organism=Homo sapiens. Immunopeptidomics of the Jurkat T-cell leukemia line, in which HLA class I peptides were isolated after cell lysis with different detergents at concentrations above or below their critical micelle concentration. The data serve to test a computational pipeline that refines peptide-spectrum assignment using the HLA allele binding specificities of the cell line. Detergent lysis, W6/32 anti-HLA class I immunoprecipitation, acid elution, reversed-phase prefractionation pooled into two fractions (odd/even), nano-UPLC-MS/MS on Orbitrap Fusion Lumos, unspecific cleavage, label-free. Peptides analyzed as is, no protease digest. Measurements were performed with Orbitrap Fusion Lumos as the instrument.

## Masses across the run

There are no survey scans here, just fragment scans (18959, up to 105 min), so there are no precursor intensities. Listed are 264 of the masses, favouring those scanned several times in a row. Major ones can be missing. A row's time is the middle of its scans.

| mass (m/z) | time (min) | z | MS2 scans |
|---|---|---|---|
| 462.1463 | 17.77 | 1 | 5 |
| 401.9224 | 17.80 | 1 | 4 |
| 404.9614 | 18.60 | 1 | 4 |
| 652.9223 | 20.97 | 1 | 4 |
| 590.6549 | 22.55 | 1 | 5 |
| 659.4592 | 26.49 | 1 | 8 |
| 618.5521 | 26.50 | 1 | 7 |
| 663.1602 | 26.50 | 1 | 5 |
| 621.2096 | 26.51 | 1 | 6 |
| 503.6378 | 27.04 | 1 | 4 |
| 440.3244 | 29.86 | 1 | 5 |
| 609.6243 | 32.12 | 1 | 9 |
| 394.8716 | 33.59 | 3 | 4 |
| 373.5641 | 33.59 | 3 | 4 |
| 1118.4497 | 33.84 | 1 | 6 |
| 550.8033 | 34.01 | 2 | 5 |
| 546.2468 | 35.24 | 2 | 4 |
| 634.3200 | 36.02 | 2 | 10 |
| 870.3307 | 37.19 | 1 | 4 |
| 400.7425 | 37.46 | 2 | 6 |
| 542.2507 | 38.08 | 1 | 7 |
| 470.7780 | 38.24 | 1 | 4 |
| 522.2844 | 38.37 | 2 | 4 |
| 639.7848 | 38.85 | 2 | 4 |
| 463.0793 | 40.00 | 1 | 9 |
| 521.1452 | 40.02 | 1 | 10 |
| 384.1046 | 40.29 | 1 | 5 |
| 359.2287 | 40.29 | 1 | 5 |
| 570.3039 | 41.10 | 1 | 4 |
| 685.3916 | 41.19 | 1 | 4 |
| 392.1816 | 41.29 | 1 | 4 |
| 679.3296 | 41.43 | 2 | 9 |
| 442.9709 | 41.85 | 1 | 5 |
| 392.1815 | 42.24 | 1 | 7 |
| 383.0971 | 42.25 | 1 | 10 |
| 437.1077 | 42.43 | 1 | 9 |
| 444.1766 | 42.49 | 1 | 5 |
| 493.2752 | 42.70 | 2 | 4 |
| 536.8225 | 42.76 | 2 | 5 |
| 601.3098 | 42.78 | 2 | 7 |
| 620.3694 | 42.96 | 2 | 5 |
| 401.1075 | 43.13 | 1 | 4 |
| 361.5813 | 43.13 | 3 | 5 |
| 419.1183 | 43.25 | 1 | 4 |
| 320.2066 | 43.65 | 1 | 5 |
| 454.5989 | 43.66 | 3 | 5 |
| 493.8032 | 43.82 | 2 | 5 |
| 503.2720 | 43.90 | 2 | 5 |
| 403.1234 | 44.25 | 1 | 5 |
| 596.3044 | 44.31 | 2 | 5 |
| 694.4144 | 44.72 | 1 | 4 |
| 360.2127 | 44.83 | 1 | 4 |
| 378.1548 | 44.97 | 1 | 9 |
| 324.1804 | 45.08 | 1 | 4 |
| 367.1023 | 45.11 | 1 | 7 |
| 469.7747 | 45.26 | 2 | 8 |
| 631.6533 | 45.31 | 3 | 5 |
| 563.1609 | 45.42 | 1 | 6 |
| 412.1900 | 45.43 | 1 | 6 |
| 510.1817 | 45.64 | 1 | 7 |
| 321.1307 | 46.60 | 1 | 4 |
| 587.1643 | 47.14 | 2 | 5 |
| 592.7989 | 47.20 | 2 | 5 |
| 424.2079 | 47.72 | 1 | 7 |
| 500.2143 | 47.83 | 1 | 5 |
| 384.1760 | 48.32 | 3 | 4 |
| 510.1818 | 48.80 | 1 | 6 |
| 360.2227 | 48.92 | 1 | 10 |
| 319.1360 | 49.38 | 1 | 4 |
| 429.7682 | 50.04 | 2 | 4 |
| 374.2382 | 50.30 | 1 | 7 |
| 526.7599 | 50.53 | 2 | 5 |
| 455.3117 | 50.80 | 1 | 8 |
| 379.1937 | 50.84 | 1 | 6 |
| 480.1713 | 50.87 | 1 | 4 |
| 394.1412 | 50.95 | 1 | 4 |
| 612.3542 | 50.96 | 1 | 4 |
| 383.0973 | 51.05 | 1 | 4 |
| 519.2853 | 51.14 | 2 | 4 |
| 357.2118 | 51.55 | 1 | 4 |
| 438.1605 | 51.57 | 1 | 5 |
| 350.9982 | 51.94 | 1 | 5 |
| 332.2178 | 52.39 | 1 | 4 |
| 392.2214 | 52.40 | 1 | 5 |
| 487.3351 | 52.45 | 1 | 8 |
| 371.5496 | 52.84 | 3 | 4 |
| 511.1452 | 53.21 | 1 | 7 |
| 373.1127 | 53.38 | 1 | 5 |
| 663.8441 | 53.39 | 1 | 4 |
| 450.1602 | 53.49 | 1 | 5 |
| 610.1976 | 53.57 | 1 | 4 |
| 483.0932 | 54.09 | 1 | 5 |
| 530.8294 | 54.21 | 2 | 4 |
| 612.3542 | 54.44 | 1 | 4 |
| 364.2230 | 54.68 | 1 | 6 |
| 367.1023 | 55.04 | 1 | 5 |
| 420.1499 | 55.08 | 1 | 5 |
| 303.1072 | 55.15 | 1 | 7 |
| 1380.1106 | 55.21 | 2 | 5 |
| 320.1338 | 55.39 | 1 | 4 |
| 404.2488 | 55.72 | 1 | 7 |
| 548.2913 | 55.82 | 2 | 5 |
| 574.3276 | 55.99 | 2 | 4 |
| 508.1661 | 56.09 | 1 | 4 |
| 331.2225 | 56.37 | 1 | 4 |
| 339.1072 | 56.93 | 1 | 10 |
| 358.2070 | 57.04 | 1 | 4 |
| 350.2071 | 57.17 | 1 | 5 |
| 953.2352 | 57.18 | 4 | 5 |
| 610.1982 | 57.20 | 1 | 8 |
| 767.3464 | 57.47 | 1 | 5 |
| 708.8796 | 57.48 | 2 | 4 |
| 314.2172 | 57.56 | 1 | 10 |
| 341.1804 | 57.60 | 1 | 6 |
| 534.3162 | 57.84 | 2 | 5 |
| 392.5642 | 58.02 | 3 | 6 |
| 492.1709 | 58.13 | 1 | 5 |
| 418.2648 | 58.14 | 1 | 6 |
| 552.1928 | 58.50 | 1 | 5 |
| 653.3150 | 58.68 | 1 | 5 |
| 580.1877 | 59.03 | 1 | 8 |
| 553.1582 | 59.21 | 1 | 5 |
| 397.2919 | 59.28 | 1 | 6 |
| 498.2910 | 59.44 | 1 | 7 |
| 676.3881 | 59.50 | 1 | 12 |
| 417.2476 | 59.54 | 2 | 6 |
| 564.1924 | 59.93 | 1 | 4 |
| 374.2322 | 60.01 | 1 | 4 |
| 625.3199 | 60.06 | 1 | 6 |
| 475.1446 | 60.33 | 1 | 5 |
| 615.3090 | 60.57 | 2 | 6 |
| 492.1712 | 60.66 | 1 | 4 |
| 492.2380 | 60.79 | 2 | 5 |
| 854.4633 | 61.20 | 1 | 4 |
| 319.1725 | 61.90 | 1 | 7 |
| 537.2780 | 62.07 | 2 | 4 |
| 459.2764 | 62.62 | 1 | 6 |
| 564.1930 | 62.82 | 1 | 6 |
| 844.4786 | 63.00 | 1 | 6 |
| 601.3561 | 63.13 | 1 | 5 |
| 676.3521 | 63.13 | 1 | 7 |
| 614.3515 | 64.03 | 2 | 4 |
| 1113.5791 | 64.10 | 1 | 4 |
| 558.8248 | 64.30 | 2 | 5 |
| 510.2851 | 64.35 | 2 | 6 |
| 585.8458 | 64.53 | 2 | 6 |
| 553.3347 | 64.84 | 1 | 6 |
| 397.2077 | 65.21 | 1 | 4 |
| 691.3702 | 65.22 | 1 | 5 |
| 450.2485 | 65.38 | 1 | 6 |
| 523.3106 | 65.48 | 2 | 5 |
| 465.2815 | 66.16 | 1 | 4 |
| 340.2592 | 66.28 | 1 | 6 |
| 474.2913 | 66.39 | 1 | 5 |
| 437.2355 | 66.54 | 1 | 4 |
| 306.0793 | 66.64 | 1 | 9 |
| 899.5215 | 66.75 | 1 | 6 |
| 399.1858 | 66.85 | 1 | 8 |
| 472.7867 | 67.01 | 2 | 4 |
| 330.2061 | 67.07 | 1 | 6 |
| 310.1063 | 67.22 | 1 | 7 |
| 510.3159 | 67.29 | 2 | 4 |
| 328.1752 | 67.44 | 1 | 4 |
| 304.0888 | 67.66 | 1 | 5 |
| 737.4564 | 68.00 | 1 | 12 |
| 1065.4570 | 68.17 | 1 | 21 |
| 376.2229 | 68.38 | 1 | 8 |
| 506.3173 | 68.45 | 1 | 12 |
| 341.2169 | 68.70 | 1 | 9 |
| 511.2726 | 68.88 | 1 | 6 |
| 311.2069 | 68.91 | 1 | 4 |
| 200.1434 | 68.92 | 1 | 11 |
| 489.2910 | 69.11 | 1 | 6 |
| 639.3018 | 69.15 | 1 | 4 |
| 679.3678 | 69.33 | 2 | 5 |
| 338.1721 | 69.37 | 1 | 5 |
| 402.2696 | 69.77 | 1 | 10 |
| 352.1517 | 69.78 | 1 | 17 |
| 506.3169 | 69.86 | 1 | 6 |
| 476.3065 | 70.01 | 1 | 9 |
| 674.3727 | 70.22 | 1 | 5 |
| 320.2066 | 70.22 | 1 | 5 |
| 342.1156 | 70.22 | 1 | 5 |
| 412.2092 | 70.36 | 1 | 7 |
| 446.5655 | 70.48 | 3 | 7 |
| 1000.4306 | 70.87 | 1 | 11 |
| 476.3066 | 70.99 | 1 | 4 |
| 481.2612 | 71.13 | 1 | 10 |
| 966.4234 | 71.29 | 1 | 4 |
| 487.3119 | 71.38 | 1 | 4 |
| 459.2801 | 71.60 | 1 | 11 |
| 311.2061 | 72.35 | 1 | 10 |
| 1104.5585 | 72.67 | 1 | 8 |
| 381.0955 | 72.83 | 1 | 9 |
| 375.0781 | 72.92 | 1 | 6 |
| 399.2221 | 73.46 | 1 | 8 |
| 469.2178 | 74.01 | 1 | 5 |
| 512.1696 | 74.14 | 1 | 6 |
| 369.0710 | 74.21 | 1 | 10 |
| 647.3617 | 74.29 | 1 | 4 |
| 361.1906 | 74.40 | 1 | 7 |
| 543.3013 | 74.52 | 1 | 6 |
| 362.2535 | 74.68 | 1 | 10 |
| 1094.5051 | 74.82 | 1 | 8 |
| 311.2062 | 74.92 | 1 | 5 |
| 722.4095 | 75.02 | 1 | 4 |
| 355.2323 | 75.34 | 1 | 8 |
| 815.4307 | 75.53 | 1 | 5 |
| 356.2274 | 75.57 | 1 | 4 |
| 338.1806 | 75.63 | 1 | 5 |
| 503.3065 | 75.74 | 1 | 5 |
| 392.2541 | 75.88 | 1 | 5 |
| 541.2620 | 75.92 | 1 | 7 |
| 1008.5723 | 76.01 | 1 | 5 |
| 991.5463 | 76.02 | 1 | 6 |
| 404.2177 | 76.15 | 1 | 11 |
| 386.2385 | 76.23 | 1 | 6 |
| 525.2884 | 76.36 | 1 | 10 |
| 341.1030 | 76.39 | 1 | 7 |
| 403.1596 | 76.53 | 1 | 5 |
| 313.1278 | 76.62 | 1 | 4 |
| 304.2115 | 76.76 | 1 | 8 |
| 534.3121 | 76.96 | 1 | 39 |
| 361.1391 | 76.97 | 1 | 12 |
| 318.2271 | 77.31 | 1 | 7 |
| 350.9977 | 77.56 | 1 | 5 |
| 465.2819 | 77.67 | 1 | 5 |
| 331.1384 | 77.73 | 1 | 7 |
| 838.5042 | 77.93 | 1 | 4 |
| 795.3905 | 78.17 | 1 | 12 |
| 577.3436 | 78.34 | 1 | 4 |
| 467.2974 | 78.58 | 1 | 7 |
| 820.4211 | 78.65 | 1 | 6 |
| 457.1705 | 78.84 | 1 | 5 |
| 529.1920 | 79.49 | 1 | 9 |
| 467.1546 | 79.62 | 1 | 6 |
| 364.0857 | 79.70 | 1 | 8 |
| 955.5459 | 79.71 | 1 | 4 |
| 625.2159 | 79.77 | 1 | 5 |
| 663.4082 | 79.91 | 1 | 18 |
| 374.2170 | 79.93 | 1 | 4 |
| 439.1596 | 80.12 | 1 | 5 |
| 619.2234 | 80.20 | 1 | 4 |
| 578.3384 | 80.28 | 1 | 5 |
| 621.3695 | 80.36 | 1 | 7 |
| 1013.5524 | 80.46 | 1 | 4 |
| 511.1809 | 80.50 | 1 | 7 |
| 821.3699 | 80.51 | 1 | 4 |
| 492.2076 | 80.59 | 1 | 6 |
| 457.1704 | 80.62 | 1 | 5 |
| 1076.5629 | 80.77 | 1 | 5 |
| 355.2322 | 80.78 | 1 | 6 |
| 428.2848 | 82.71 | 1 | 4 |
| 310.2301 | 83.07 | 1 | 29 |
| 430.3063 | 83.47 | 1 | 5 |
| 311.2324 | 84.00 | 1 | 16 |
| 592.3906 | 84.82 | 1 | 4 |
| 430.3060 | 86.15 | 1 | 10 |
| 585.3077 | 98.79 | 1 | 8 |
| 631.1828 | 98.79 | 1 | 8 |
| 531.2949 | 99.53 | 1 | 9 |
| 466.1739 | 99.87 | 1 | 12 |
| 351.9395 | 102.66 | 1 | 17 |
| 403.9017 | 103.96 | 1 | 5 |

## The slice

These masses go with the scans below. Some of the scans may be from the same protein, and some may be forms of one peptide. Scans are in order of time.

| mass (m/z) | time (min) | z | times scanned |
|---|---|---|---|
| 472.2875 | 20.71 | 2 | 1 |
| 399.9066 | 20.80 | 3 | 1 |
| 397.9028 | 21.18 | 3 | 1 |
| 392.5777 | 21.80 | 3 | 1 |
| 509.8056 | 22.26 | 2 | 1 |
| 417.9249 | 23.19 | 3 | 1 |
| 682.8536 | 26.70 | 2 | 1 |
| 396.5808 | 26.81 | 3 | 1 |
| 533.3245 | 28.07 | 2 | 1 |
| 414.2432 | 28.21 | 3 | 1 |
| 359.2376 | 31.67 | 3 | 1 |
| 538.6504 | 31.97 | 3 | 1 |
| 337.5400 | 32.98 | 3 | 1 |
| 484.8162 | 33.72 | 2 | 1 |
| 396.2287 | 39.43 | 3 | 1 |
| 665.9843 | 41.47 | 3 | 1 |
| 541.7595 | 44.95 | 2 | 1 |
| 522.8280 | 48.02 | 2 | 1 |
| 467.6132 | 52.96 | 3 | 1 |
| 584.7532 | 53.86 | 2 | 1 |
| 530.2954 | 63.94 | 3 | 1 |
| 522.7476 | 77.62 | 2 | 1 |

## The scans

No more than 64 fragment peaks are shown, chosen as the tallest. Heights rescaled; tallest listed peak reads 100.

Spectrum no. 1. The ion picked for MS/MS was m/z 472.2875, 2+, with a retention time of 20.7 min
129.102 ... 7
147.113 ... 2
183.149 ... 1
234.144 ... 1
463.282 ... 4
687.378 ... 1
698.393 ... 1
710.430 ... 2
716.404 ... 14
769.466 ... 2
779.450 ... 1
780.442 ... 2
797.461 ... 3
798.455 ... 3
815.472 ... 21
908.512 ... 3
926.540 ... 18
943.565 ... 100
Labelled peaks:
| m/z | ion |
|---|---|
| 147.113 | y1 +K |
| 234.144 | y2 +S |
| 716.404 | y7 |
| 815.472 | y8 +V |
| 710.430 | b7 |
| 797.461 | b8 +S |
| 129.102 | y1-H2O |
| 698.393 | y7-H2O |
| 779.450 | b8-H2O |
| 780.442 | b8-NH3 |
| 769.466 | a8 |
| 463.282 | parent-H2O²⁺ |
| 943.565 | parent |
Peptide: KVGRPTASK, near certain, 99%
Protein: Nuclear ubiquitous casein and cyclin-dependent kinase substrate 1 (NUCKS1, Q9H1E3)

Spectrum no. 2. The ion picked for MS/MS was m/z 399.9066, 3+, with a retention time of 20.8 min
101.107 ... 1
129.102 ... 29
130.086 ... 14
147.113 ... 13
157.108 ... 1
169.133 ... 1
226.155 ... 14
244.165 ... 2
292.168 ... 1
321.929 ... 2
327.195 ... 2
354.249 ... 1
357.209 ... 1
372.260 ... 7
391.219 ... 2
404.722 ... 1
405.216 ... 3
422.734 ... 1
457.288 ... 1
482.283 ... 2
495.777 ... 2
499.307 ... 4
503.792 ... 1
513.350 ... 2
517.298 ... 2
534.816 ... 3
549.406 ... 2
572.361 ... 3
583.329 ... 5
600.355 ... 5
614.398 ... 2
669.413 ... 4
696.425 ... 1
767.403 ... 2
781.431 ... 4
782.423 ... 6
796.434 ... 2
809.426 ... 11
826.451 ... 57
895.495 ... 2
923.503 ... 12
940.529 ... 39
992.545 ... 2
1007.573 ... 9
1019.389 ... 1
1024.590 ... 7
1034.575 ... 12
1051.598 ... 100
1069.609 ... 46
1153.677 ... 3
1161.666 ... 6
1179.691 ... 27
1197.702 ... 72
Labelled peaks:
| m/z | ion |
|---|---|
| 147.113 | y1 +K |
| 372.260 | y3 +PK |
| 499.307 | b4 |
| 600.355 | b5 +T |
| 826.451 | b7 +PE |
| 923.503 | b8 +P |
| 1051.598 | b9 +K |
| 129.102 | y1-H2O |
| 130.086 | y1-NH3 |
| 354.249 | y3-H2O |
| 482.283 | b4-NH3 |
| 583.329 | b5-NH3 |
| 292.168 | b5-NH3²⁺ |
| 809.426 | b7-NH3 |
| 404.722 | b7-H2O²⁺ |
| 405.216 | b7-NH3²⁺ |
| 1034.575 | b9-NH3 |
| 517.298 | b9-H2O²⁺ |
| 572.361 | a5 |
| 1197.702 | parent |
| 226.155 | internal PK |
| 101.107 | immonium K |
Peptide: RVSRTPEPKK, near certain, 99%
Protein: Serine/arginine repetitive matrix protein 1 (SRRM1, Q8IYB3)

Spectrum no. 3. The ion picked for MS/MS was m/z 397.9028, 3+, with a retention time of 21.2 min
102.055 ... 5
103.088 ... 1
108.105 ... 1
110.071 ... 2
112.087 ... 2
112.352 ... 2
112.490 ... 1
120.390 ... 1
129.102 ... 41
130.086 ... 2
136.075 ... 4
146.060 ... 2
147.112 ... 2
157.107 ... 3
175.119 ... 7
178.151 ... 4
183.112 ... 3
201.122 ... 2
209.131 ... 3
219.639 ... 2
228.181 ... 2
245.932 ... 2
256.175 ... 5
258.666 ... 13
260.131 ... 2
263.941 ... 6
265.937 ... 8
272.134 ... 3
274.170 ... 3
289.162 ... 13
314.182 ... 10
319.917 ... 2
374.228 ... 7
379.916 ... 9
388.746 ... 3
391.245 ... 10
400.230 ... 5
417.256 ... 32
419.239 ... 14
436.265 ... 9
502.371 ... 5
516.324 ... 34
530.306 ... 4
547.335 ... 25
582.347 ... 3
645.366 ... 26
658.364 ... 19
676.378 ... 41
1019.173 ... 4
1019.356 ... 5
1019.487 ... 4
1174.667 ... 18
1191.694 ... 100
Labelled peaks:
| m/z | ion |
|---|---|
| 175.119 | y1 +R |
| 289.162 | y2 +N |
| 417.256 | y3 +K |
| 209.131 | y3²⁺ |
| 516.324 | y4 +V |
| 258.666 | y4²⁺ |
| 645.366 | y5 +E |
| 256.175 | b2 +RV |
| 419.239 | b3 +Y |
| 547.335 | b4 +K |
| 274.170 | b4²⁺ |
| 676.378 | b5 +E |
| 157.107 | y1-H2O |
| 272.134 | y2-NH3 |
| 400.230 | y3-NH3 |
| 314.182 | y5-H2O²⁺ |
| 530.306 | b4-NH3 |
| 658.364 | b5-H2O |
| 228.181 | a2 |
| 391.245 | a3 |
| 1191.694 | parent |
| 102.055 | immonium E |
| 112.087 | immonium R-NH3 |
| 136.075 | immonium Y |
Peptide: RVYKEVKNR, near certain, 99%
Protein: ATP synthase peripheral stalk subunit b, mitochondrial (ATP5PB, P24539)

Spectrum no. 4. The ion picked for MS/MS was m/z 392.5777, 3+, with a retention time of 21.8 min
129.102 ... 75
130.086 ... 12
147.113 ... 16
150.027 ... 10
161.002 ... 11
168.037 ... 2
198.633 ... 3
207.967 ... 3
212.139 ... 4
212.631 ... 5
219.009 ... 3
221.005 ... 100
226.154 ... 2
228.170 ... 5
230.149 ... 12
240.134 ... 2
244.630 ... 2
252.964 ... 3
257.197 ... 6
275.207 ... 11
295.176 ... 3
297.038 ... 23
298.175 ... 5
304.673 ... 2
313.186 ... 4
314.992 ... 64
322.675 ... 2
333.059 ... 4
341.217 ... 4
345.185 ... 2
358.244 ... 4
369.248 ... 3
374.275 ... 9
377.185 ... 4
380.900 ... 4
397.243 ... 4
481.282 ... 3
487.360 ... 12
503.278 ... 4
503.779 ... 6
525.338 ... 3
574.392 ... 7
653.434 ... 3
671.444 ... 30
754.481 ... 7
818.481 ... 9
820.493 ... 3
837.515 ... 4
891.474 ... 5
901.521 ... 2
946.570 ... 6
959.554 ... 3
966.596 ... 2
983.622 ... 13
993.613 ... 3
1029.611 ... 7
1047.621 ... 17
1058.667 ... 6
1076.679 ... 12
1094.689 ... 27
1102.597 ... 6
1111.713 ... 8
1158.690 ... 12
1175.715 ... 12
Labelled peaks:
| m/z | ion |
|---|---|
| 147.113 | y1 +K |
| 275.207 | y2 +K |
| 374.275 | y3 +V |
| 487.360 | y4 +L |
| 574.392 | y5 +S |
| 671.444 | y6 +P |
| 818.481 | y7 +M(ox) |
| 946.570 | y8 +K |
| 1047.621 | y9 +T |
| 230.149 | b2 +KT |
| 358.244 | b3 +K |
| 345.185 | b6²⁺ +M(ox)PS |
| 901.521 | b8 +LV |
| 1029.611 | b9 +K |
| 129.102 | y1-H2O |
| 130.086 | y1-NH3 |
| 257.197 | y2-H2O |
| 653.434 | y6-H2O |
| 754.481 | y7-CH4SO |
| 983.622 | y9-CH4SO |
| 212.139 | b2-H2O |
| 341.217 | b3-NH3 |
| 244.630 | b4-NH3²⁺ |
| 837.515 | b8-CH4SO |
| 1175.715 | parent |
| 298.175 | internal PSL |
| 377.185 | internal TKM(ox) |
| 397.243 | internal PSLV |
| 525.338 | internal PSLVK |
Peptide: KTKM(ox)PSLVKK, near certain, 99%
Protein: Formin-binding protein 4 (FNBP4, Q8N3X1)

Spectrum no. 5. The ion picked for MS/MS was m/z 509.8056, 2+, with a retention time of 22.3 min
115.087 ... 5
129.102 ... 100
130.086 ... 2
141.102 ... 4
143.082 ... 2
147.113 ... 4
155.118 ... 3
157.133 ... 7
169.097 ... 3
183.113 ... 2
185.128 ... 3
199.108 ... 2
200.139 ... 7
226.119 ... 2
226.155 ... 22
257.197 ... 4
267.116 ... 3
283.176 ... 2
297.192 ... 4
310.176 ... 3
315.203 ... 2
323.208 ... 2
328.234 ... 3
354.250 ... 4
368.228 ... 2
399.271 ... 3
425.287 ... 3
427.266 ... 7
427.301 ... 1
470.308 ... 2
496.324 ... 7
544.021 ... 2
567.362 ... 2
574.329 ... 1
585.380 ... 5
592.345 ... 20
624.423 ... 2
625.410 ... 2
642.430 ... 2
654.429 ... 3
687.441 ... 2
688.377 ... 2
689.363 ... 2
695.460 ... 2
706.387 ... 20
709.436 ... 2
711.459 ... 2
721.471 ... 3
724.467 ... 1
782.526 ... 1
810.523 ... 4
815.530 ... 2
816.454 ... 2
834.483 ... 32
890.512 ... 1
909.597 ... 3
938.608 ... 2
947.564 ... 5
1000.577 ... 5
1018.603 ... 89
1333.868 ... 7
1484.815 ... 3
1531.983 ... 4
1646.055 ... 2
Labelled peaks:
| m/z | ion |
|---|---|
| 147.113 | y1 +K |
| 310.176 | y2 +Y |
| 592.345 | y5 +PGK |
| 706.387 | y6 +N |
| 834.483 | y7 +K |
| 947.564 | y8 +L |
| 185.128 | b2 +AL |
| 427.266 | b4 +KN |
| 709.436 | b7 +PGK |
| 129.102 | y1-H2O |
| 130.086 | y1-NH3 |
| 689.363 | y6-NH3 |
| 157.133 | a2 |
| 399.271 | a4 |
| 1018.603 | parent |
| 283.176 | internal PGK |
Peptide: ALKNPGKYK, near certain, 99%
Protein: S-formylglutathione hydrolase (ESD, P10768)

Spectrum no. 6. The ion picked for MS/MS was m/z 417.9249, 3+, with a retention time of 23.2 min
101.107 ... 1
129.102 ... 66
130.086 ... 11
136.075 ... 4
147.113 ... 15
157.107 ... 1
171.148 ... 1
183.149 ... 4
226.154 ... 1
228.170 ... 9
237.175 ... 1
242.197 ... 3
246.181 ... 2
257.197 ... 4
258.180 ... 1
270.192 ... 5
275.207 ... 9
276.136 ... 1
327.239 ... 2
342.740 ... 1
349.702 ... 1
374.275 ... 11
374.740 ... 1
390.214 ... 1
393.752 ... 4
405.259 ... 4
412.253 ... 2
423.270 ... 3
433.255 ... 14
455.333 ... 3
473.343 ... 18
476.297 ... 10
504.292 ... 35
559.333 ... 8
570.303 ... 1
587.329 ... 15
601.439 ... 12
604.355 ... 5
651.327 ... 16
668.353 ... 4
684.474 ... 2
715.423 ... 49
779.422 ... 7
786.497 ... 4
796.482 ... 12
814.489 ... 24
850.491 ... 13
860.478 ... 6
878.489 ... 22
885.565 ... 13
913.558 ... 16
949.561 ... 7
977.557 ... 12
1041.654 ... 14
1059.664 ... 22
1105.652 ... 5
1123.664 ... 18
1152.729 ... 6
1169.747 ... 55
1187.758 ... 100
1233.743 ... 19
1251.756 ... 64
Labelled peaks:
| m/z | ion |
|---|---|
| 147.113 | y1 +K |
| 275.207 | y2 +K |
| 374.275 | y3 +V |
| 473.343 | y4 +V |
| 237.175 | y4²⁺ |
| 601.439 | y5 +K |
| 374.740 | y6²⁺ +M(ox) |
| 270.192 | b2 +RI |
| 433.255 | b3 +Y |
| 504.292 | b4 +A |
| 651.327 | b5 +M(ox) |
| 779.422 | b6 +K |
| 390.214 | b6²⁺ |
| 878.489 | b7 +V |
| 977.557 | b8 +V |
| 1105.652 | b9 +K |
| 129.102 | y1-H2O |
| 130.086 | y1-NH3 |
| 257.197 | y2-H2O |
| 258.180 | y2-NH3 |
| 455.333 | y4-H2O |
| 684.474 | y6-CH4SO |
| 342.740 | y6-CH4SO²⁺ |
| 587.329 | b5-CH4SO |
| 715.423 | b6-CH4SO |
| 814.489 | b7-CH4SO |
| 860.478 | b7-H2O |
| 913.558 | b8-CH4SO |
| 1041.654 | b9-CH4SO |
| 242.197 | a2 |
| 405.259 | a3 |
| 476.297 | a4 |
| 850.491 | a7 |
| 949.561 | a8 |
| 412.253 | parent-NH3³⁺ |
| 1251.756 | parent |
| 327.239 | internal KVV |
| 101.107 | immonium K |
| 136.075 | immonium Y |
Peptide: RIYAM(ox)KVVKK, near certain, 99%
Protein: Protein kinase C iota type (PRKCI, P41743)

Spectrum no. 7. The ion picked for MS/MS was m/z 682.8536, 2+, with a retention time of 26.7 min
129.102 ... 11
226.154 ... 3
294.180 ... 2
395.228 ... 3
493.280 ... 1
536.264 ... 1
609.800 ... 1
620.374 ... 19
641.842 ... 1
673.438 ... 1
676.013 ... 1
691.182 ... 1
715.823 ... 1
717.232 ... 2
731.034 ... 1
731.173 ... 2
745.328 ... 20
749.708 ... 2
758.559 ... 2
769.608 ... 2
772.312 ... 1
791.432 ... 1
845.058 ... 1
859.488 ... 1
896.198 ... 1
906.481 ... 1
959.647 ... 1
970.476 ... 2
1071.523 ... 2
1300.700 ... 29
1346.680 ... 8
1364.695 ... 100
Labelled peaks:
| m/z | ion |
|---|---|
| 294.180 | y2 +FK |
| 395.228 | y3 +T |
| 620.374 | y5 +PK |
| 745.328 | b6 |
| 970.476 | b8 +PK |
| 1071.523 | b9 +T |
| 536.264 | b9²⁺ |
| 609.800 | b10²⁺ +F |
| 129.102 | y1-H2O |
| 906.481 | b8-CH4SO |
| 1364.695 | parent |
Peptide: RTQM(ox)PDPKTFK, very likely, 90%
Protein: Zinc finger protein 706 (ZNF706, Q9Y5V0)

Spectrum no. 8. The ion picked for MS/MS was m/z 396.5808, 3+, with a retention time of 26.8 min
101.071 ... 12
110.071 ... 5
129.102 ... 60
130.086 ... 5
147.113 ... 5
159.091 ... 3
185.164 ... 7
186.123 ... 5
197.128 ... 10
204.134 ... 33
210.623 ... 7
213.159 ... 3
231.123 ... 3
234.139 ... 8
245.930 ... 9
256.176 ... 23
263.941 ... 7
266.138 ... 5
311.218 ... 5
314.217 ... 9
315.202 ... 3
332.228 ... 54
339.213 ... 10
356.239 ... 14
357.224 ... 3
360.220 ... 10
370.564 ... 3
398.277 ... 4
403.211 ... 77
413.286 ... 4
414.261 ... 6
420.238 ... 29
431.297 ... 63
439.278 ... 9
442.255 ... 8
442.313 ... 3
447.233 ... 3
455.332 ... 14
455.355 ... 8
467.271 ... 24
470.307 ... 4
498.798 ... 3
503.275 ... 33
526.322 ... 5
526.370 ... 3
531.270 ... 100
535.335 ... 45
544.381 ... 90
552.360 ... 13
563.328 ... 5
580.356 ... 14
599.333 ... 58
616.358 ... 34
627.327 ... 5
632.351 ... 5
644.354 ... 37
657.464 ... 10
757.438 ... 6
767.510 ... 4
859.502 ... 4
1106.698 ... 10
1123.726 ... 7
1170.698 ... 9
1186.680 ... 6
Labelled peaks:
| m/z | ion |
|---|---|
| 147.113 | y1 +K |
| 204.134 | y2 +G |
| 332.228 | y3 +K |
| 431.297 | y4 +V |
| 544.381 | y5 +I |
| 657.464 | y6 +I |
| 256.176 | b2 +RV |
| 403.211 | b3 +M(ox) |
| 531.270 | b4 +Q |
| 266.138 | b4²⁺ |
| 644.354 | b5 +I |
| 757.438 | b6 +I |
| 129.102 | y1-H2O |
| 130.086 | y1-NH3 |
| 186.123 | y2-H2O |
| 314.217 | y3-H2O |
| 315.202 | y3-NH3 |
| 413.286 | y4-H2O |
| 339.213 | b3-CH4SO |
| 467.271 | b4-CH4SO |
| 580.356 | b5-CH4SO |
| 627.327 | b5-NH3 |
| 503.275 | a4 |
| 616.358 | a5 |
| 185.164 | internal IV-CO |
| 213.159 | internal IV |
| 398.277 | internal IVKG |
| 101.071 | immonium Q |
Peptide: RVM(ox)QIIVKGK, near certain, 99%
Protein: Protein kinase C theta type (PRKCQ, Q04759)

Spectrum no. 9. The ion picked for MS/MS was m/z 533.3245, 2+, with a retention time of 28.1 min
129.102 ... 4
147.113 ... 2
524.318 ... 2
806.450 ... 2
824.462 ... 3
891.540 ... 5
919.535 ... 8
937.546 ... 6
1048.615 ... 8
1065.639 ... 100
Labelled peaks:
| m/z | ion |
|---|---|
| 147.113 | y1 +K |
| 937.546 | y8 |
| 806.450 | b7 |
| 919.535 | b8 +L |
| 129.102 | y1-H2O |
| 891.540 | a8 |
| 524.318 | parent-H2O²⁺ |
| 1065.639 | parent |
Peptide: KVFRTSSLK, very likely, 90%
Protein: Semaphorin-7A (SEMA7A, O75326)

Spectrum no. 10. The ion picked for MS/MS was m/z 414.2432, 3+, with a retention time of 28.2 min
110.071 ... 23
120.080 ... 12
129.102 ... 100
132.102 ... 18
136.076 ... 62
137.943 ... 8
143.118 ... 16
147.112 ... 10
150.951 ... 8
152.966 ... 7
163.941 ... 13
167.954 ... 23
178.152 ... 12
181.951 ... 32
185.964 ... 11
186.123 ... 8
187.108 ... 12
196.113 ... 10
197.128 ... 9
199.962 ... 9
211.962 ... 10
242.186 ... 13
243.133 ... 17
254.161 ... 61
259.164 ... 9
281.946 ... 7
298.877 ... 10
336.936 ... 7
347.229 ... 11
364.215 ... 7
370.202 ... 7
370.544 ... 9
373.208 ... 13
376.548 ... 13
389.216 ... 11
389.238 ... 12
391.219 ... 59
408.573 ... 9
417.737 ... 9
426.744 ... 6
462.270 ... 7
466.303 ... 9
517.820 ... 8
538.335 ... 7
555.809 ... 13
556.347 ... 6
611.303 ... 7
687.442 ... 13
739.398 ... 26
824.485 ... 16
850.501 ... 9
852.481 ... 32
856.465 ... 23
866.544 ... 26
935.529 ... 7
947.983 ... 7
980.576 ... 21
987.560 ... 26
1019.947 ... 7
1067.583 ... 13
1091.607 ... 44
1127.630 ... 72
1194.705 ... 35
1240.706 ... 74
Labelled peaks:
| m/z | ion |
|---|---|
| 132.102 | y1 +I |
| 389.238 | y3 +KE |
| 687.442 | y6 +GKL |
| 850.501 | y7 +Y |
| 987.560 | y8 +H |
| 254.161 | b2 +RP |
| 391.219 | b3 +H |
| 196.113 | b3²⁺ |
| 611.303 | b5 +YG |
| 739.398 | b6 +K |
| 370.202 | b6²⁺ |
| 852.481 | b7 +L |
| 426.744 | b7²⁺ |
| 980.576 | b8 +K |
| 243.133 | y2-H2O |
| 1067.583 | y9-NH3 |
| 373.208 | b3-H2O |
| 187.108 | b3-H2O²⁺ |
| 417.737 | b7-H2O²⁺ |
| 1091.607 | b9-H2O |
| 824.485 | a7 |
| 1240.706 | parent |
| 186.123 | internal GK |
| 242.186 | internal KL |
| 462.270 | internal YGKL |
| 110.071 | immonium H |
| 136.076 | immonium Y |
Peptide: RPHYGKLKEI, near certain, 99%
Protein: 26S proteasome non-ATPase regulatory subunit 2 (PSMD2, Q13200)

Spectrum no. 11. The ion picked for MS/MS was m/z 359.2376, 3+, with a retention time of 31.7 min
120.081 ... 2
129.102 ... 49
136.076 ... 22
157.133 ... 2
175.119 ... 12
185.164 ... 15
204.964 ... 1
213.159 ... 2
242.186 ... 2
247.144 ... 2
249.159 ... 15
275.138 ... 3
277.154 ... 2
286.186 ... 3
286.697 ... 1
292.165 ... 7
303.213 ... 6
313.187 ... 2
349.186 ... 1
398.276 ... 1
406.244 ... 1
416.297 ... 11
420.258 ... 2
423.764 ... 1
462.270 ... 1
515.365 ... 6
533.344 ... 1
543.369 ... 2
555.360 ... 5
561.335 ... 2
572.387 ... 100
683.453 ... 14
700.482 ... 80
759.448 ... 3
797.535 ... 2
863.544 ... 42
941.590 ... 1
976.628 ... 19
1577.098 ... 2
Labelled peaks:
| m/z | ion |
|---|---|
| 175.119 | y1 +R |
| 303.213 | y2 +K |
| 416.297 | y3 +L |
| 515.365 | y4 +V |
| 572.387 | y5 +G |
| 286.697 | y5²⁺ |
| 700.482 | y6 +K |
| 863.544 | y7 +Y |
| 976.628 | y8 +L |
| 213.159 | b2 +VL |
| 561.335 | b5 +YKG |
| 286.186 | y2-NH3 |
| 555.360 | y5-NH3 |
| 683.453 | y6-NH3 |
| 423.764 | y7-NH3²⁺ |
| 185.164 | a2 |
| 533.344 | a5 |
| 242.186 | internal LK |
| 249.159 | internal LY-CO |
| 277.154 | internal LY |
| 292.165 | internal YK |
| 349.186 | internal YKG |
| 398.276 | internal KGVL |
| 462.270 | internal LYKG |
| 136.076 | immonium Y |
Peptide: VLYKGVLKR, near certain, 99%
Protein: Nucleolus and neural progenitor protein (NEPRO, Q6NW34)

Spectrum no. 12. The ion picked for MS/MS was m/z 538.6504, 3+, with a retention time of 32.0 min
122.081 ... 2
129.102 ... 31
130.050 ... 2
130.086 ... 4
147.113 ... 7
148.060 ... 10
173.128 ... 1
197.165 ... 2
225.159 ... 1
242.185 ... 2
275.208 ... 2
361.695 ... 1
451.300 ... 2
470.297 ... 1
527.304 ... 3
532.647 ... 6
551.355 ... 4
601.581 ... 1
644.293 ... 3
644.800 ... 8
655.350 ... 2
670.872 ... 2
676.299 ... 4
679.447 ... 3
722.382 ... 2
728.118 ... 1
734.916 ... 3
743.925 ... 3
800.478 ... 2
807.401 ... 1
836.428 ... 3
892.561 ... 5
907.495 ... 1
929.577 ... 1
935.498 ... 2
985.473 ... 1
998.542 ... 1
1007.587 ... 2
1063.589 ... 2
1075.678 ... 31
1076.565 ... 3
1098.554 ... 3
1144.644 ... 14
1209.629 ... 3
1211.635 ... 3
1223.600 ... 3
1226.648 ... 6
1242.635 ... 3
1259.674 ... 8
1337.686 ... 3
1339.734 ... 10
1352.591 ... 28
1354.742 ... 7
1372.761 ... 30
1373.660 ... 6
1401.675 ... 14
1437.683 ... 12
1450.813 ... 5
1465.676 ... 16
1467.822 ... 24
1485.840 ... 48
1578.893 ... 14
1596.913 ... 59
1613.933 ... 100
Labelled peaks:
| m/z | ion |
|---|---|
| 147.113 | y1 +K |
| 275.208 | y2 +K |
| 551.355 | y4 +YL |
| 679.447 | y5 +K |
| 892.561 | y7 +NV |
| 1007.587 | y8 +D |
| 1144.644 | y9 +H |
| 1259.674 | y10 +D |
| 1372.761 | y11 +L |
| 1485.840 | y12 +L |
| 242.185 | b2 +KL |
| 470.297 | b4 +LD |
| 722.382 | b6 +HD |
| 361.695 | b6²⁺ |
| 836.428 | b7 +N |
| 935.498 | b8 +V |
| 1063.589 | b9 +K |
| 1226.648 | b10 +Y |
| 1339.734 | b11 +L |
| 1467.822 | b12 +K |
| 129.102 | y1-H2O |
| 130.086 | y1-NH3 |
| 1354.742 | y11-H2O |
| 734.916 | y12-NH3²⁺ |
| 225.159 | b2-NH3 |
| 1209.629 | b10-NH3 |
| 1450.813 | b12-NH3 |
| 907.495 | a8 |
| 532.647 | parent-H2O³⁺ |
| 1613.933 | parent |
Peptide: KLLDHDNVKYLKK, near certain, 99%
Protein: Ganglioside-induced differentiation-associated protein 1 (GDAP1, Q8TB36)

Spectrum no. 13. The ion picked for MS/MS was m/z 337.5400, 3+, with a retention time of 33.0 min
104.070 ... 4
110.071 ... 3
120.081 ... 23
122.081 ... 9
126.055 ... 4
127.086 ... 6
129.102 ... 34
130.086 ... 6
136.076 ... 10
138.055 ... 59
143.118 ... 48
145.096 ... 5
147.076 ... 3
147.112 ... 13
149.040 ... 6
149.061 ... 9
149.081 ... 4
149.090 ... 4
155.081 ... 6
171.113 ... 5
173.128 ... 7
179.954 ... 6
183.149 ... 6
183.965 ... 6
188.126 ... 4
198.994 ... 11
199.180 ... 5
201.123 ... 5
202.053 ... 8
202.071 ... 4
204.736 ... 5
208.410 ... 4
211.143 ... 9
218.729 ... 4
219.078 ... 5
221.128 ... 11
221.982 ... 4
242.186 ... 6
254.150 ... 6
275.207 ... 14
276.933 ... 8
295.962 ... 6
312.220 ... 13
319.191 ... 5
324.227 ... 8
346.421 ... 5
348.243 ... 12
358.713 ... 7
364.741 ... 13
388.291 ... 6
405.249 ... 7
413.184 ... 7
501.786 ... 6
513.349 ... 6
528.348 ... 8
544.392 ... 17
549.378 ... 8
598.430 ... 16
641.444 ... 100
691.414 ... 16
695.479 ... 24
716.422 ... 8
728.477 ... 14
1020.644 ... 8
Labelled peaks:
| m/z | ion |
|---|---|
| 147.112 | y1 +K |
| 275.207 | y2 +K |
| 388.291 | y3 +L |
| 598.430 | y5 +PL |
| 695.479 | y6 +P |
| 348.243 | y6²⁺ |
| 219.078 | b2 +AM(ox) |
| 413.184 | b4 +PP |
| 129.102 | y1-H2O |
| 130.086 | y1-NH3 |
| 155.081 | b2-CH4SO |
Peptide: AM(ox)PPPLLKK, very likely, 90%
Protein: E3 ubiquitin-protein ligase DZIP3 (DZIP3, Q86Y13)

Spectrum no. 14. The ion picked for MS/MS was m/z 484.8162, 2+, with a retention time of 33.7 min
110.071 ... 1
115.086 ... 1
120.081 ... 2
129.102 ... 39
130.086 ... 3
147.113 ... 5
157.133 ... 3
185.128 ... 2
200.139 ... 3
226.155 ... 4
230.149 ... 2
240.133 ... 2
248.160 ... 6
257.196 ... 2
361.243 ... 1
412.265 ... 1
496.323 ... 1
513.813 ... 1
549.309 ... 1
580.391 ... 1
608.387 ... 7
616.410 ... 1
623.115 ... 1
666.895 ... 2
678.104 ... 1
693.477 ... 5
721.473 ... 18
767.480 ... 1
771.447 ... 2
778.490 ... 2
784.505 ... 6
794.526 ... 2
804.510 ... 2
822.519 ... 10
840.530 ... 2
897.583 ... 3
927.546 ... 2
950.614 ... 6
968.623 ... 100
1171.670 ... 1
Labelled peaks:
| m/z | ion |
|---|---|
| 147.113 | y1 +K |
| 248.160 | y2 +T |
| 361.243 | y3 +L |
| 784.505 | y7 |
| 897.583 | y8 +L |
| 185.128 | b2 +AL |
| 412.265 | b4 +AR |
| 608.387 | b6 +PV |
| 721.473 | b7 +L |
| 822.519 | b8 +T |
| 129.102 | y1-H2O |
| 130.086 | y1-NH3 |
| 230.149 | y2-H2O |
| 767.480 | y7-NH3 |
| 804.510 | b8-H2O |
| 157.133 | a2 |
| 580.391 | a6 |
| 693.477 | a7 |
| 794.526 | a8 |
| 968.623 | parent |
Peptide: ALARPVLTK, near certain, 99%
Protein: Chromatin target of PRMT1 protein (CHTOP, Q9Y3Y2)

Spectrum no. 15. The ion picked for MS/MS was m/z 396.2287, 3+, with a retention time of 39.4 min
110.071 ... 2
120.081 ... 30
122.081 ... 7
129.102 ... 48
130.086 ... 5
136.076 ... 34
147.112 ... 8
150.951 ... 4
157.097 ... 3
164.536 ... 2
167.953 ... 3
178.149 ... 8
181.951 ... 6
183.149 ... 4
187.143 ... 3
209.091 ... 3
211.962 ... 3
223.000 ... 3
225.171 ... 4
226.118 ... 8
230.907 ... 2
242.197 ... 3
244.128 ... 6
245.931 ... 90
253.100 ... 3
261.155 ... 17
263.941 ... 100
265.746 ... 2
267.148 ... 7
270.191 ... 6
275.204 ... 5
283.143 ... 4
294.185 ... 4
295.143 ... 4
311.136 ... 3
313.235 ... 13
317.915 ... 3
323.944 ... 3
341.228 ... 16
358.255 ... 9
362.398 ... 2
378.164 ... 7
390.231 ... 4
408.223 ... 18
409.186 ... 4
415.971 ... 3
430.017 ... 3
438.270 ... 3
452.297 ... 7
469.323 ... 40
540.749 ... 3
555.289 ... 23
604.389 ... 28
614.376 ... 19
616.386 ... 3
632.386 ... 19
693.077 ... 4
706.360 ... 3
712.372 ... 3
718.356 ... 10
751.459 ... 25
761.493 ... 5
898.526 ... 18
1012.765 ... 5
Labelled peaks:
| m/z | ion |
|---|---|
| 147.112 | y1 +K |
| 261.155 | y2 +N |
| 408.223 | y3 +F |
| 555.289 | y4 +F |
| 718.356 | y5 +Y |
| 270.191 | b2 +RL |
| 341.228 | b3 +A |
| 469.323 | b4 +K |
| 632.386 | b5 +Y |
| 390.231 | b6²⁺ +F |
| 129.102 | y1-H2O |
| 130.086 | y1-NH3 |
| 244.128 | y2-NH3 |
| 452.297 | b4-NH3 |
| 614.376 | b5-H2O |
| 242.197 | a2 |
| 313.235 | a3 |
| 604.389 | a5 |
| 409.186 | internal FFN |
| 120.081 | immonium F |
| 136.076 | immonium Y |
Peptide: RLAKYFFNK, near certain, 99%
Protein: Periodic tryptophan protein 2 homolog (PWP2, Q15269)

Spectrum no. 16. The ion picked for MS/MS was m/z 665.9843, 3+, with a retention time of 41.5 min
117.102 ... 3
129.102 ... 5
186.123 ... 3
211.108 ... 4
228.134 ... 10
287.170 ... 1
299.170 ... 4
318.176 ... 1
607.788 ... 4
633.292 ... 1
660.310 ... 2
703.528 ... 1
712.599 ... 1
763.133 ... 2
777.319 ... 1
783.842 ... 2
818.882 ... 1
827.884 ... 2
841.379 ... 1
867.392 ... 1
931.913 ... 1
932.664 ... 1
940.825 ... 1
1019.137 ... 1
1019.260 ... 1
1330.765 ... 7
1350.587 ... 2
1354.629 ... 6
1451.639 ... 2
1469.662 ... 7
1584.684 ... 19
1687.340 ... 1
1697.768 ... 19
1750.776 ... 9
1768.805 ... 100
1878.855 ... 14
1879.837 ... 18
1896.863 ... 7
Labelled peaks:
| m/z | ion |
|---|---|
| 318.176 | y3 +GKN |
| 1354.629 | y14 |
| 1469.662 | y15 +D |
| 1584.684 | y16 +D |
| 1697.768 | y17 +L |
| 1768.805 | y18 +A |
| 1896.863 | y19 +Q |
| 228.134 | b2 +VQ |
| 299.170 | b3 +A |
| 1451.639 | y15-H2O |
| 783.842 | y16-H2O²⁺ |
| 1878.855 | y19-H2O |
| 1879.837 | y19-NH3 |
| 211.108 | b2-NH3 |
| 660.310 | parent-NH3³⁺ |
| 186.123 | internal GK |
| 287.170 | internal TGK |
Peptide: VQALDDTERGSGGFGSTGKN, very likely, 90%
Protein: Deoxyuridine 5'-triphosphate nucleotidohydrolase, mitochondrial (DUT, P33316)

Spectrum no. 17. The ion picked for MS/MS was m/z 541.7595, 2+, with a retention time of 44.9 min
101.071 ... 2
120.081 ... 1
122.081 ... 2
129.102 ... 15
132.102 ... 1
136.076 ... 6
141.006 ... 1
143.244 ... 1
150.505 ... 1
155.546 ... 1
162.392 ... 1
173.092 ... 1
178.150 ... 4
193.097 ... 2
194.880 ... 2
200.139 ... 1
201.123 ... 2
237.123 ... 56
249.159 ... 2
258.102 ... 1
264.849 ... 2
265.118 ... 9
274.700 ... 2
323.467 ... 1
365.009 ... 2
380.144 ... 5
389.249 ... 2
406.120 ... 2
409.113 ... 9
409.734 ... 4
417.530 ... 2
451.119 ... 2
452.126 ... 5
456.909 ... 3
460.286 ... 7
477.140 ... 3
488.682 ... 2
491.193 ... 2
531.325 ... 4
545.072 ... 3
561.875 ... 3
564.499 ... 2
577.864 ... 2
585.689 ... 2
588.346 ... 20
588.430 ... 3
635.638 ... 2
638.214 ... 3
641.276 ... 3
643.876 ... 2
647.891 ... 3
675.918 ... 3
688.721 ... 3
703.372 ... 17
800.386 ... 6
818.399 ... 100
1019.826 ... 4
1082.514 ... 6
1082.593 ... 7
Labelled peaks:
| m/z | ion |
|---|---|
| 132.102 | y1 +L |
| 389.249 | y3 +TR |
| 460.286 | y4 +A |
| 531.325 | y5 +A |
| 588.346 | y6 +G |
| 703.372 | y7 +D |
| 818.399 | y8 +D |
| 265.118 | b2 +TY |
| 380.144 | b3 +D |
| 800.386 | y8-H2O |
| 237.123 | a2 |
| 1082.514 | parent |
| 173.092 | internal AT |
| 136.076 | immonium Y |
Peptide: TYDDGAATRL, near certain, 99%
Protein: Zinc finger CCCH domain-containing protein 14 (ZC3H14, Q6PJT7)

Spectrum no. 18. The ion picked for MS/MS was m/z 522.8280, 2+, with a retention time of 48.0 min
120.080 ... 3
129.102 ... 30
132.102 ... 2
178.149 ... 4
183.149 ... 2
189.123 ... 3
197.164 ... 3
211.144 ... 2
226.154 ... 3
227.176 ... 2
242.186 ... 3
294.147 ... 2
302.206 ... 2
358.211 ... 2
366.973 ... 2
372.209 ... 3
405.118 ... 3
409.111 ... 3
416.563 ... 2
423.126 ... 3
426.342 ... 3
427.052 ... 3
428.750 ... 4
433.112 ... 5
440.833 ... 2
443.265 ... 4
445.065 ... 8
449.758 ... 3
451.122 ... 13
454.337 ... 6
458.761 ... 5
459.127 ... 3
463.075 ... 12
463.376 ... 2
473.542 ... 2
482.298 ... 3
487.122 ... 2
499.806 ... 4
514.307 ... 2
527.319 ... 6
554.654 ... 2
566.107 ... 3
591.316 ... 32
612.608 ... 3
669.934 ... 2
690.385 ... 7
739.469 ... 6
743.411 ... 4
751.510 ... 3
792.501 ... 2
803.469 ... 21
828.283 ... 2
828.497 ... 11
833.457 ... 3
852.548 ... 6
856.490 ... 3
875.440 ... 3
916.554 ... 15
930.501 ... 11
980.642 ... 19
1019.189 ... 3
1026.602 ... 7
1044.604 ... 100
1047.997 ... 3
Labelled peaks:
| m/z | ion |
|---|---|
| 294.147 | y2 +M(ox)K |
| 591.316 | y5 +PSL |
| 690.385 | y6 +V |
| 803.469 | y7 +L |
| 916.554 | y8 +L |
| 242.186 | b2 +KL |
| 454.337 | b4 +LV |
| 751.510 | b7 +PSL |
| 129.102 | y1-H2O |
| 527.319 | y5-CH4SO |
| 739.469 | y7-CH4SO |
| 426.342 | a4 |
Peptide: KLLVPSLM(ox)K, near certain, 99%
Protein: Ubiquitin conjugation factor E4 B (UBE4B, O95155)

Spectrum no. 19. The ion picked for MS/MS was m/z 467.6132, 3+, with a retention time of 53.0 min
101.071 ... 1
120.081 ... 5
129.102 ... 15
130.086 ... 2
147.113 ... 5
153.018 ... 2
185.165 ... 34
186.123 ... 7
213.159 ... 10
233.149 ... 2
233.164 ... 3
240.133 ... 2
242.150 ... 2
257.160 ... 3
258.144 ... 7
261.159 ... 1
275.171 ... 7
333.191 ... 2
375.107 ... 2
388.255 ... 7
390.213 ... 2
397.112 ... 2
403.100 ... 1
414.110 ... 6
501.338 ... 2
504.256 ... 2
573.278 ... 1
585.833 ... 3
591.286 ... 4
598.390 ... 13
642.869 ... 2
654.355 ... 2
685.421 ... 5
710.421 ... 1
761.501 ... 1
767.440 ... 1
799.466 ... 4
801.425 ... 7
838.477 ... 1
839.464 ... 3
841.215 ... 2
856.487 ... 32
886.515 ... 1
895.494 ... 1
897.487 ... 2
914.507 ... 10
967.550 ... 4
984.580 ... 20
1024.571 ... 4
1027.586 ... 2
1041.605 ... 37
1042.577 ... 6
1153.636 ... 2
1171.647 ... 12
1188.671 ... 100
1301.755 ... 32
Labelled peaks:
| m/z | ion |
|---|---|
| 147.113 | y1 +K |
| 275.171 | y2 +Q |
| 388.255 | y3 +L |
| 501.338 | y4 +L |
| 598.390 | y5 +P |
| 685.421 | y6 +S |
| 799.466 | y7 +N |
| 856.487 | y8 +G |
| 984.580 | y9 +K |
| 1041.605 | y10 +G |
| 1188.671 | y11 +F |
| 1301.755 | y12 +L |
| 213.159 | b2 +VL |
| 129.102 | y1-H2O |
| 130.086 | y1-NH3 |
| 257.160 | y2-H2O |
| 258.144 | y2-NH3 |
| 838.477 | y8-H2O |
| 839.464 | y8-NH3 |
| 967.550 | y9-NH3 |
| 1024.571 | y10-NH3 |
| 1171.647 | y11-NH3 |
| 585.833 | y11-H2O²⁺ |
| 642.869 | y12-NH3²⁺ |
| 185.165 | a2 |
| 186.123 | internal GK |
| 233.164 | internal LF-CO |
| 242.150 | internal LQ |
| 261.159 | internal LF |
| 333.191 | internal FGK |
| 390.213 | internal FGKG |
| 101.071 | immonium Q |
| 120.081 | immonium F |
Peptide: VLFGKGNSPLLQK, near certain, 99%
Protein: Activating signal cointegrator 1 complex subunit 2 (ASCC2, Q9H1I8)

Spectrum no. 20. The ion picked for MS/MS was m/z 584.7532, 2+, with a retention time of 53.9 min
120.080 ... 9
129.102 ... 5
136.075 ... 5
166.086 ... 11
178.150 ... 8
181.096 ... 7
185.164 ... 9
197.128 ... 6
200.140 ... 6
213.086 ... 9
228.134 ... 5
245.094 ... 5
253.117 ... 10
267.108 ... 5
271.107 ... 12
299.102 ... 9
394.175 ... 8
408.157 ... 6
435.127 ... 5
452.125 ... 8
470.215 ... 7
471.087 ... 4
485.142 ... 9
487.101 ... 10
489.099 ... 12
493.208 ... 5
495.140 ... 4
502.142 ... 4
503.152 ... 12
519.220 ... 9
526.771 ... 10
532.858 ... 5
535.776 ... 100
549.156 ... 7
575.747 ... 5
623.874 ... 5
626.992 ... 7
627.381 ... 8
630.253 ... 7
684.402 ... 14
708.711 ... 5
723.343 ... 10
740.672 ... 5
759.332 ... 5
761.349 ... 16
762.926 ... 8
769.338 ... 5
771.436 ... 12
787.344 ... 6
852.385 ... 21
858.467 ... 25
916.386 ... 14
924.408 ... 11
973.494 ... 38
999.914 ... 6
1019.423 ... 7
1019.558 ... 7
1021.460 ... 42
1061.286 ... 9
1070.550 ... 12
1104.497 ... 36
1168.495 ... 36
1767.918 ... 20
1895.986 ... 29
Labelled peaks:
| m/z | ion |
|---|---|
| 166.086 | y1 +F |
| 253.117 | y2 +S |
| 519.220 | y4 +HE |
| 761.349 | y6 +LE |
| 924.408 | y7 +Y |
| 1021.460 | y8 +P |
| 245.094 | b2 +M(ox)P |
| 408.157 | b3 +Y |
| 787.344 | b6 +LEH |
| 394.175 | b6²⁺ |
| 916.386 | b7 +E |
| 630.253 | y5-H2O |
| 181.096 | b2-CH4SO |
| 723.343 | b6-CH4SO |
| 769.338 | b6-H2O |
| 852.385 | b7-CH4SO |
| 493.208 | b8-H2O²⁺ |
| 575.747 | parent-H2O²⁺ |
| 1168.495 | parent |
| 120.080 | immonium F |
| 136.075 | immonium Y |
Peptide: M(ox)PYLEHESF, near certain, 99%
Protein: Cell division cycle 7-related protein kinase (CDC7, O00311)
Apparently also in the isolation window: VPDSSGPERIL/2 at m/z 585.31, with b2 197.128, y5 627.381, y6 684.402, y7 771.436, y8 858.467, y9 973.494, y10 1070.550

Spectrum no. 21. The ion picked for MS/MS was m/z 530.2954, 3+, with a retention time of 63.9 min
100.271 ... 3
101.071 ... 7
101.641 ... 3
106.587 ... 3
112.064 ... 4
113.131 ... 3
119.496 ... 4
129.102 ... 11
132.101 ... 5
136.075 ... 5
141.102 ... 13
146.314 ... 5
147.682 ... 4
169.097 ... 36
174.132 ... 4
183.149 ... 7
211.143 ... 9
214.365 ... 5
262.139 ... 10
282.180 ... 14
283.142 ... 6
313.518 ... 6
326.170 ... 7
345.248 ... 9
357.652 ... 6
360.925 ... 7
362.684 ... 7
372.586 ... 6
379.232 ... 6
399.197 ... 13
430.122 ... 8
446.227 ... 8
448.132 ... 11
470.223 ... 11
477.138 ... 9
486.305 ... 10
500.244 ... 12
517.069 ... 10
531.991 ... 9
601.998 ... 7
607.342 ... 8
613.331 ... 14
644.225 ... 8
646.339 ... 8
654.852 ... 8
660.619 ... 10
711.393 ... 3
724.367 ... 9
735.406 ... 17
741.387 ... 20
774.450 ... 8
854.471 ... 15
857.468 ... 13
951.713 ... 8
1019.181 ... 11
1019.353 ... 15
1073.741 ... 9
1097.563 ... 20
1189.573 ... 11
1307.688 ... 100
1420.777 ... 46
Labelled peaks:
| m/z | ion |
|---|---|
| 262.139 | y2 +KD |
| 399.197 | y3 +H |
| 500.244 | y4 +T |
| 613.331 | y5 +I |
| 741.387 | y6 +Q |
| 854.471 | y7 +L |
| 1097.563 | y9 +DQ |
| 1307.688 | y11 +PL |
| 1420.777 | y12 +L |
| 169.097 | b2 +PA |
| 282.180 | b3 +L |
| 379.232 | b4 +P |
| 607.342 | b6 +LD |
| 735.406 | b7 +Q |
| 724.367 | y6-NH3 |
| 362.684 | y6-NH3²⁺ |
| 141.102 | a2 |
| 183.149 | internal LP-CO |
| 211.143 | internal LP |
| 326.170 | internal PLD |
| 101.071 | immonium Q |
Peptide: PALPLDQLQITHKD, near certain, 99%
Protein: Activating signal cointegrator 1 complex subunit 2 (ASCC2, Q9H1I8)

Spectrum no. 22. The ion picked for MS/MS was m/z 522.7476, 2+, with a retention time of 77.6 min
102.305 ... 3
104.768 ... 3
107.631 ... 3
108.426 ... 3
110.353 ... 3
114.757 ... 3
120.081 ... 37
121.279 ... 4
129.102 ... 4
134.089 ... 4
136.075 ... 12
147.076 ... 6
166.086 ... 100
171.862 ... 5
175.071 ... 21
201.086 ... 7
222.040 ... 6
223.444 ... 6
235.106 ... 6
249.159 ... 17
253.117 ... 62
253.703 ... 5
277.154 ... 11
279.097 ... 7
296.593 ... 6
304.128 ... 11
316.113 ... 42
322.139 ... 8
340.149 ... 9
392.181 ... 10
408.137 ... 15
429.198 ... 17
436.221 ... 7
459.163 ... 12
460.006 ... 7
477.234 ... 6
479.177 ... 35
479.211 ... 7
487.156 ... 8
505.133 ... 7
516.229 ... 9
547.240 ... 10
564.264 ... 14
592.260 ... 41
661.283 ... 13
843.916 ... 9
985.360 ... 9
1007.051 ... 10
Labelled peaks:
| m/z | ion |
|---|---|
| 166.086 | y1 +F |
| 253.117 | y2 +S |
| 340.149 | y3 +S |
| 277.154 | b2 +IY |
| 392.181 | b3 +D |
| 592.260 | b5 +EA |
| 235.106 | y2-H2O |
| 322.139 | y3-H2O |
| 249.159 | a2 |
| 564.264 | a5 |
| 147.076 | internal SS-CO |
| 175.071 | internal SS |
| 201.086 | internal EA |
| 279.097 | internal YD |
| 316.113 | internal DEA |
| 408.137 | internal YDE |
| 429.198 | internal DEAI |
| 479.177 | internal YDEA |
| 120.081 | immonium F |
| 136.075 | immonium Y |
Peptide: IYDEAISSF, near certain, 99%
Protein: Tubulin epsilon chain (TUBE1, Q9UJT0)

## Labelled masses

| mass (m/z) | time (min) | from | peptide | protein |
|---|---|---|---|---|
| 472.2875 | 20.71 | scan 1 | KVGRPTASK | NUCKS1 |
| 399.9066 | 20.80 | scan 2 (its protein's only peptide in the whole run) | RVSRTPEPKK | SRRM1 (rests on one peptide) |
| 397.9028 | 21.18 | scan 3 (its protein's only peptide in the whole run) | RVYKEVKNR | ATP5PB (rests on one peptide) |
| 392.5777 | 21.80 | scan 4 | KTKM(ox)PSLVKK | FNBP4 |
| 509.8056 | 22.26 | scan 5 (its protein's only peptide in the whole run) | ALKNPGKYK | ESD (rests on one peptide) |
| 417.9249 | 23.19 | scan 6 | RIYAM(ox)KVVKK | PRKCI |
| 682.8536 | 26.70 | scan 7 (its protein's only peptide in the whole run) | RTQM(ox)PDPKTFK | ZNF706 (rests on one peptide) |
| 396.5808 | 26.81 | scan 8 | RVM(ox)QIIVKGK | PRKCQ |
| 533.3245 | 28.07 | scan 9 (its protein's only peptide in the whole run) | KVFRTSSLK | SEMA7A (rests on one peptide) |
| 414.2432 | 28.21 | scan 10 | RPHYGKLKEI | PSMD2 |
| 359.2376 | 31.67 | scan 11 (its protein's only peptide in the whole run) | VLYKGVLKR | NEPRO (rests on one peptide) |
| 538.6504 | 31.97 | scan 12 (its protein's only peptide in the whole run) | KLLDHDNVKYLKK | GDAP1 (rests on one peptide) |
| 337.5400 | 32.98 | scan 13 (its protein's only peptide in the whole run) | AM(ox)PPPLLKK | DZIP3 (rests on one peptide) |
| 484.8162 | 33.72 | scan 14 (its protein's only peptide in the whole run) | ALARPVLTK | CHTOP (rests on one peptide) |
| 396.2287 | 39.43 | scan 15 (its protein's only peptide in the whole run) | RLAKYFFNK | PWP2 (rests on one peptide) |
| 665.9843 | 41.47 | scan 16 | VQALDDTERGSGGFGSTGKN | DUT |
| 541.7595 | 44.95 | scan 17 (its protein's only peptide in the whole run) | TYDDGAATRL | ZC3H14 (rests on one peptide) |
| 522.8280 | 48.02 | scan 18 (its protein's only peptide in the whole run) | KLLVPSLM(ox)K | UBE4B (rests on one peptide) |
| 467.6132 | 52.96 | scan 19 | VLFGKGNSPLLQK | ASCC2 |
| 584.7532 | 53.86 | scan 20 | M(ox)PYLEHESF | CDC7 |
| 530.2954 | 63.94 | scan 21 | PALPLDQLQITHKD | ASCC2 |
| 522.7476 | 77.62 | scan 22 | IYDEAISSF | TUBE1 |

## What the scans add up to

- Scans 19 and 21: 2 peptides of Activating signal cointegrator 1 complex subunit 2 (ASCC2, Q9H1I8). These scans cover residues 2-15 and 166-178 of its 757 residues.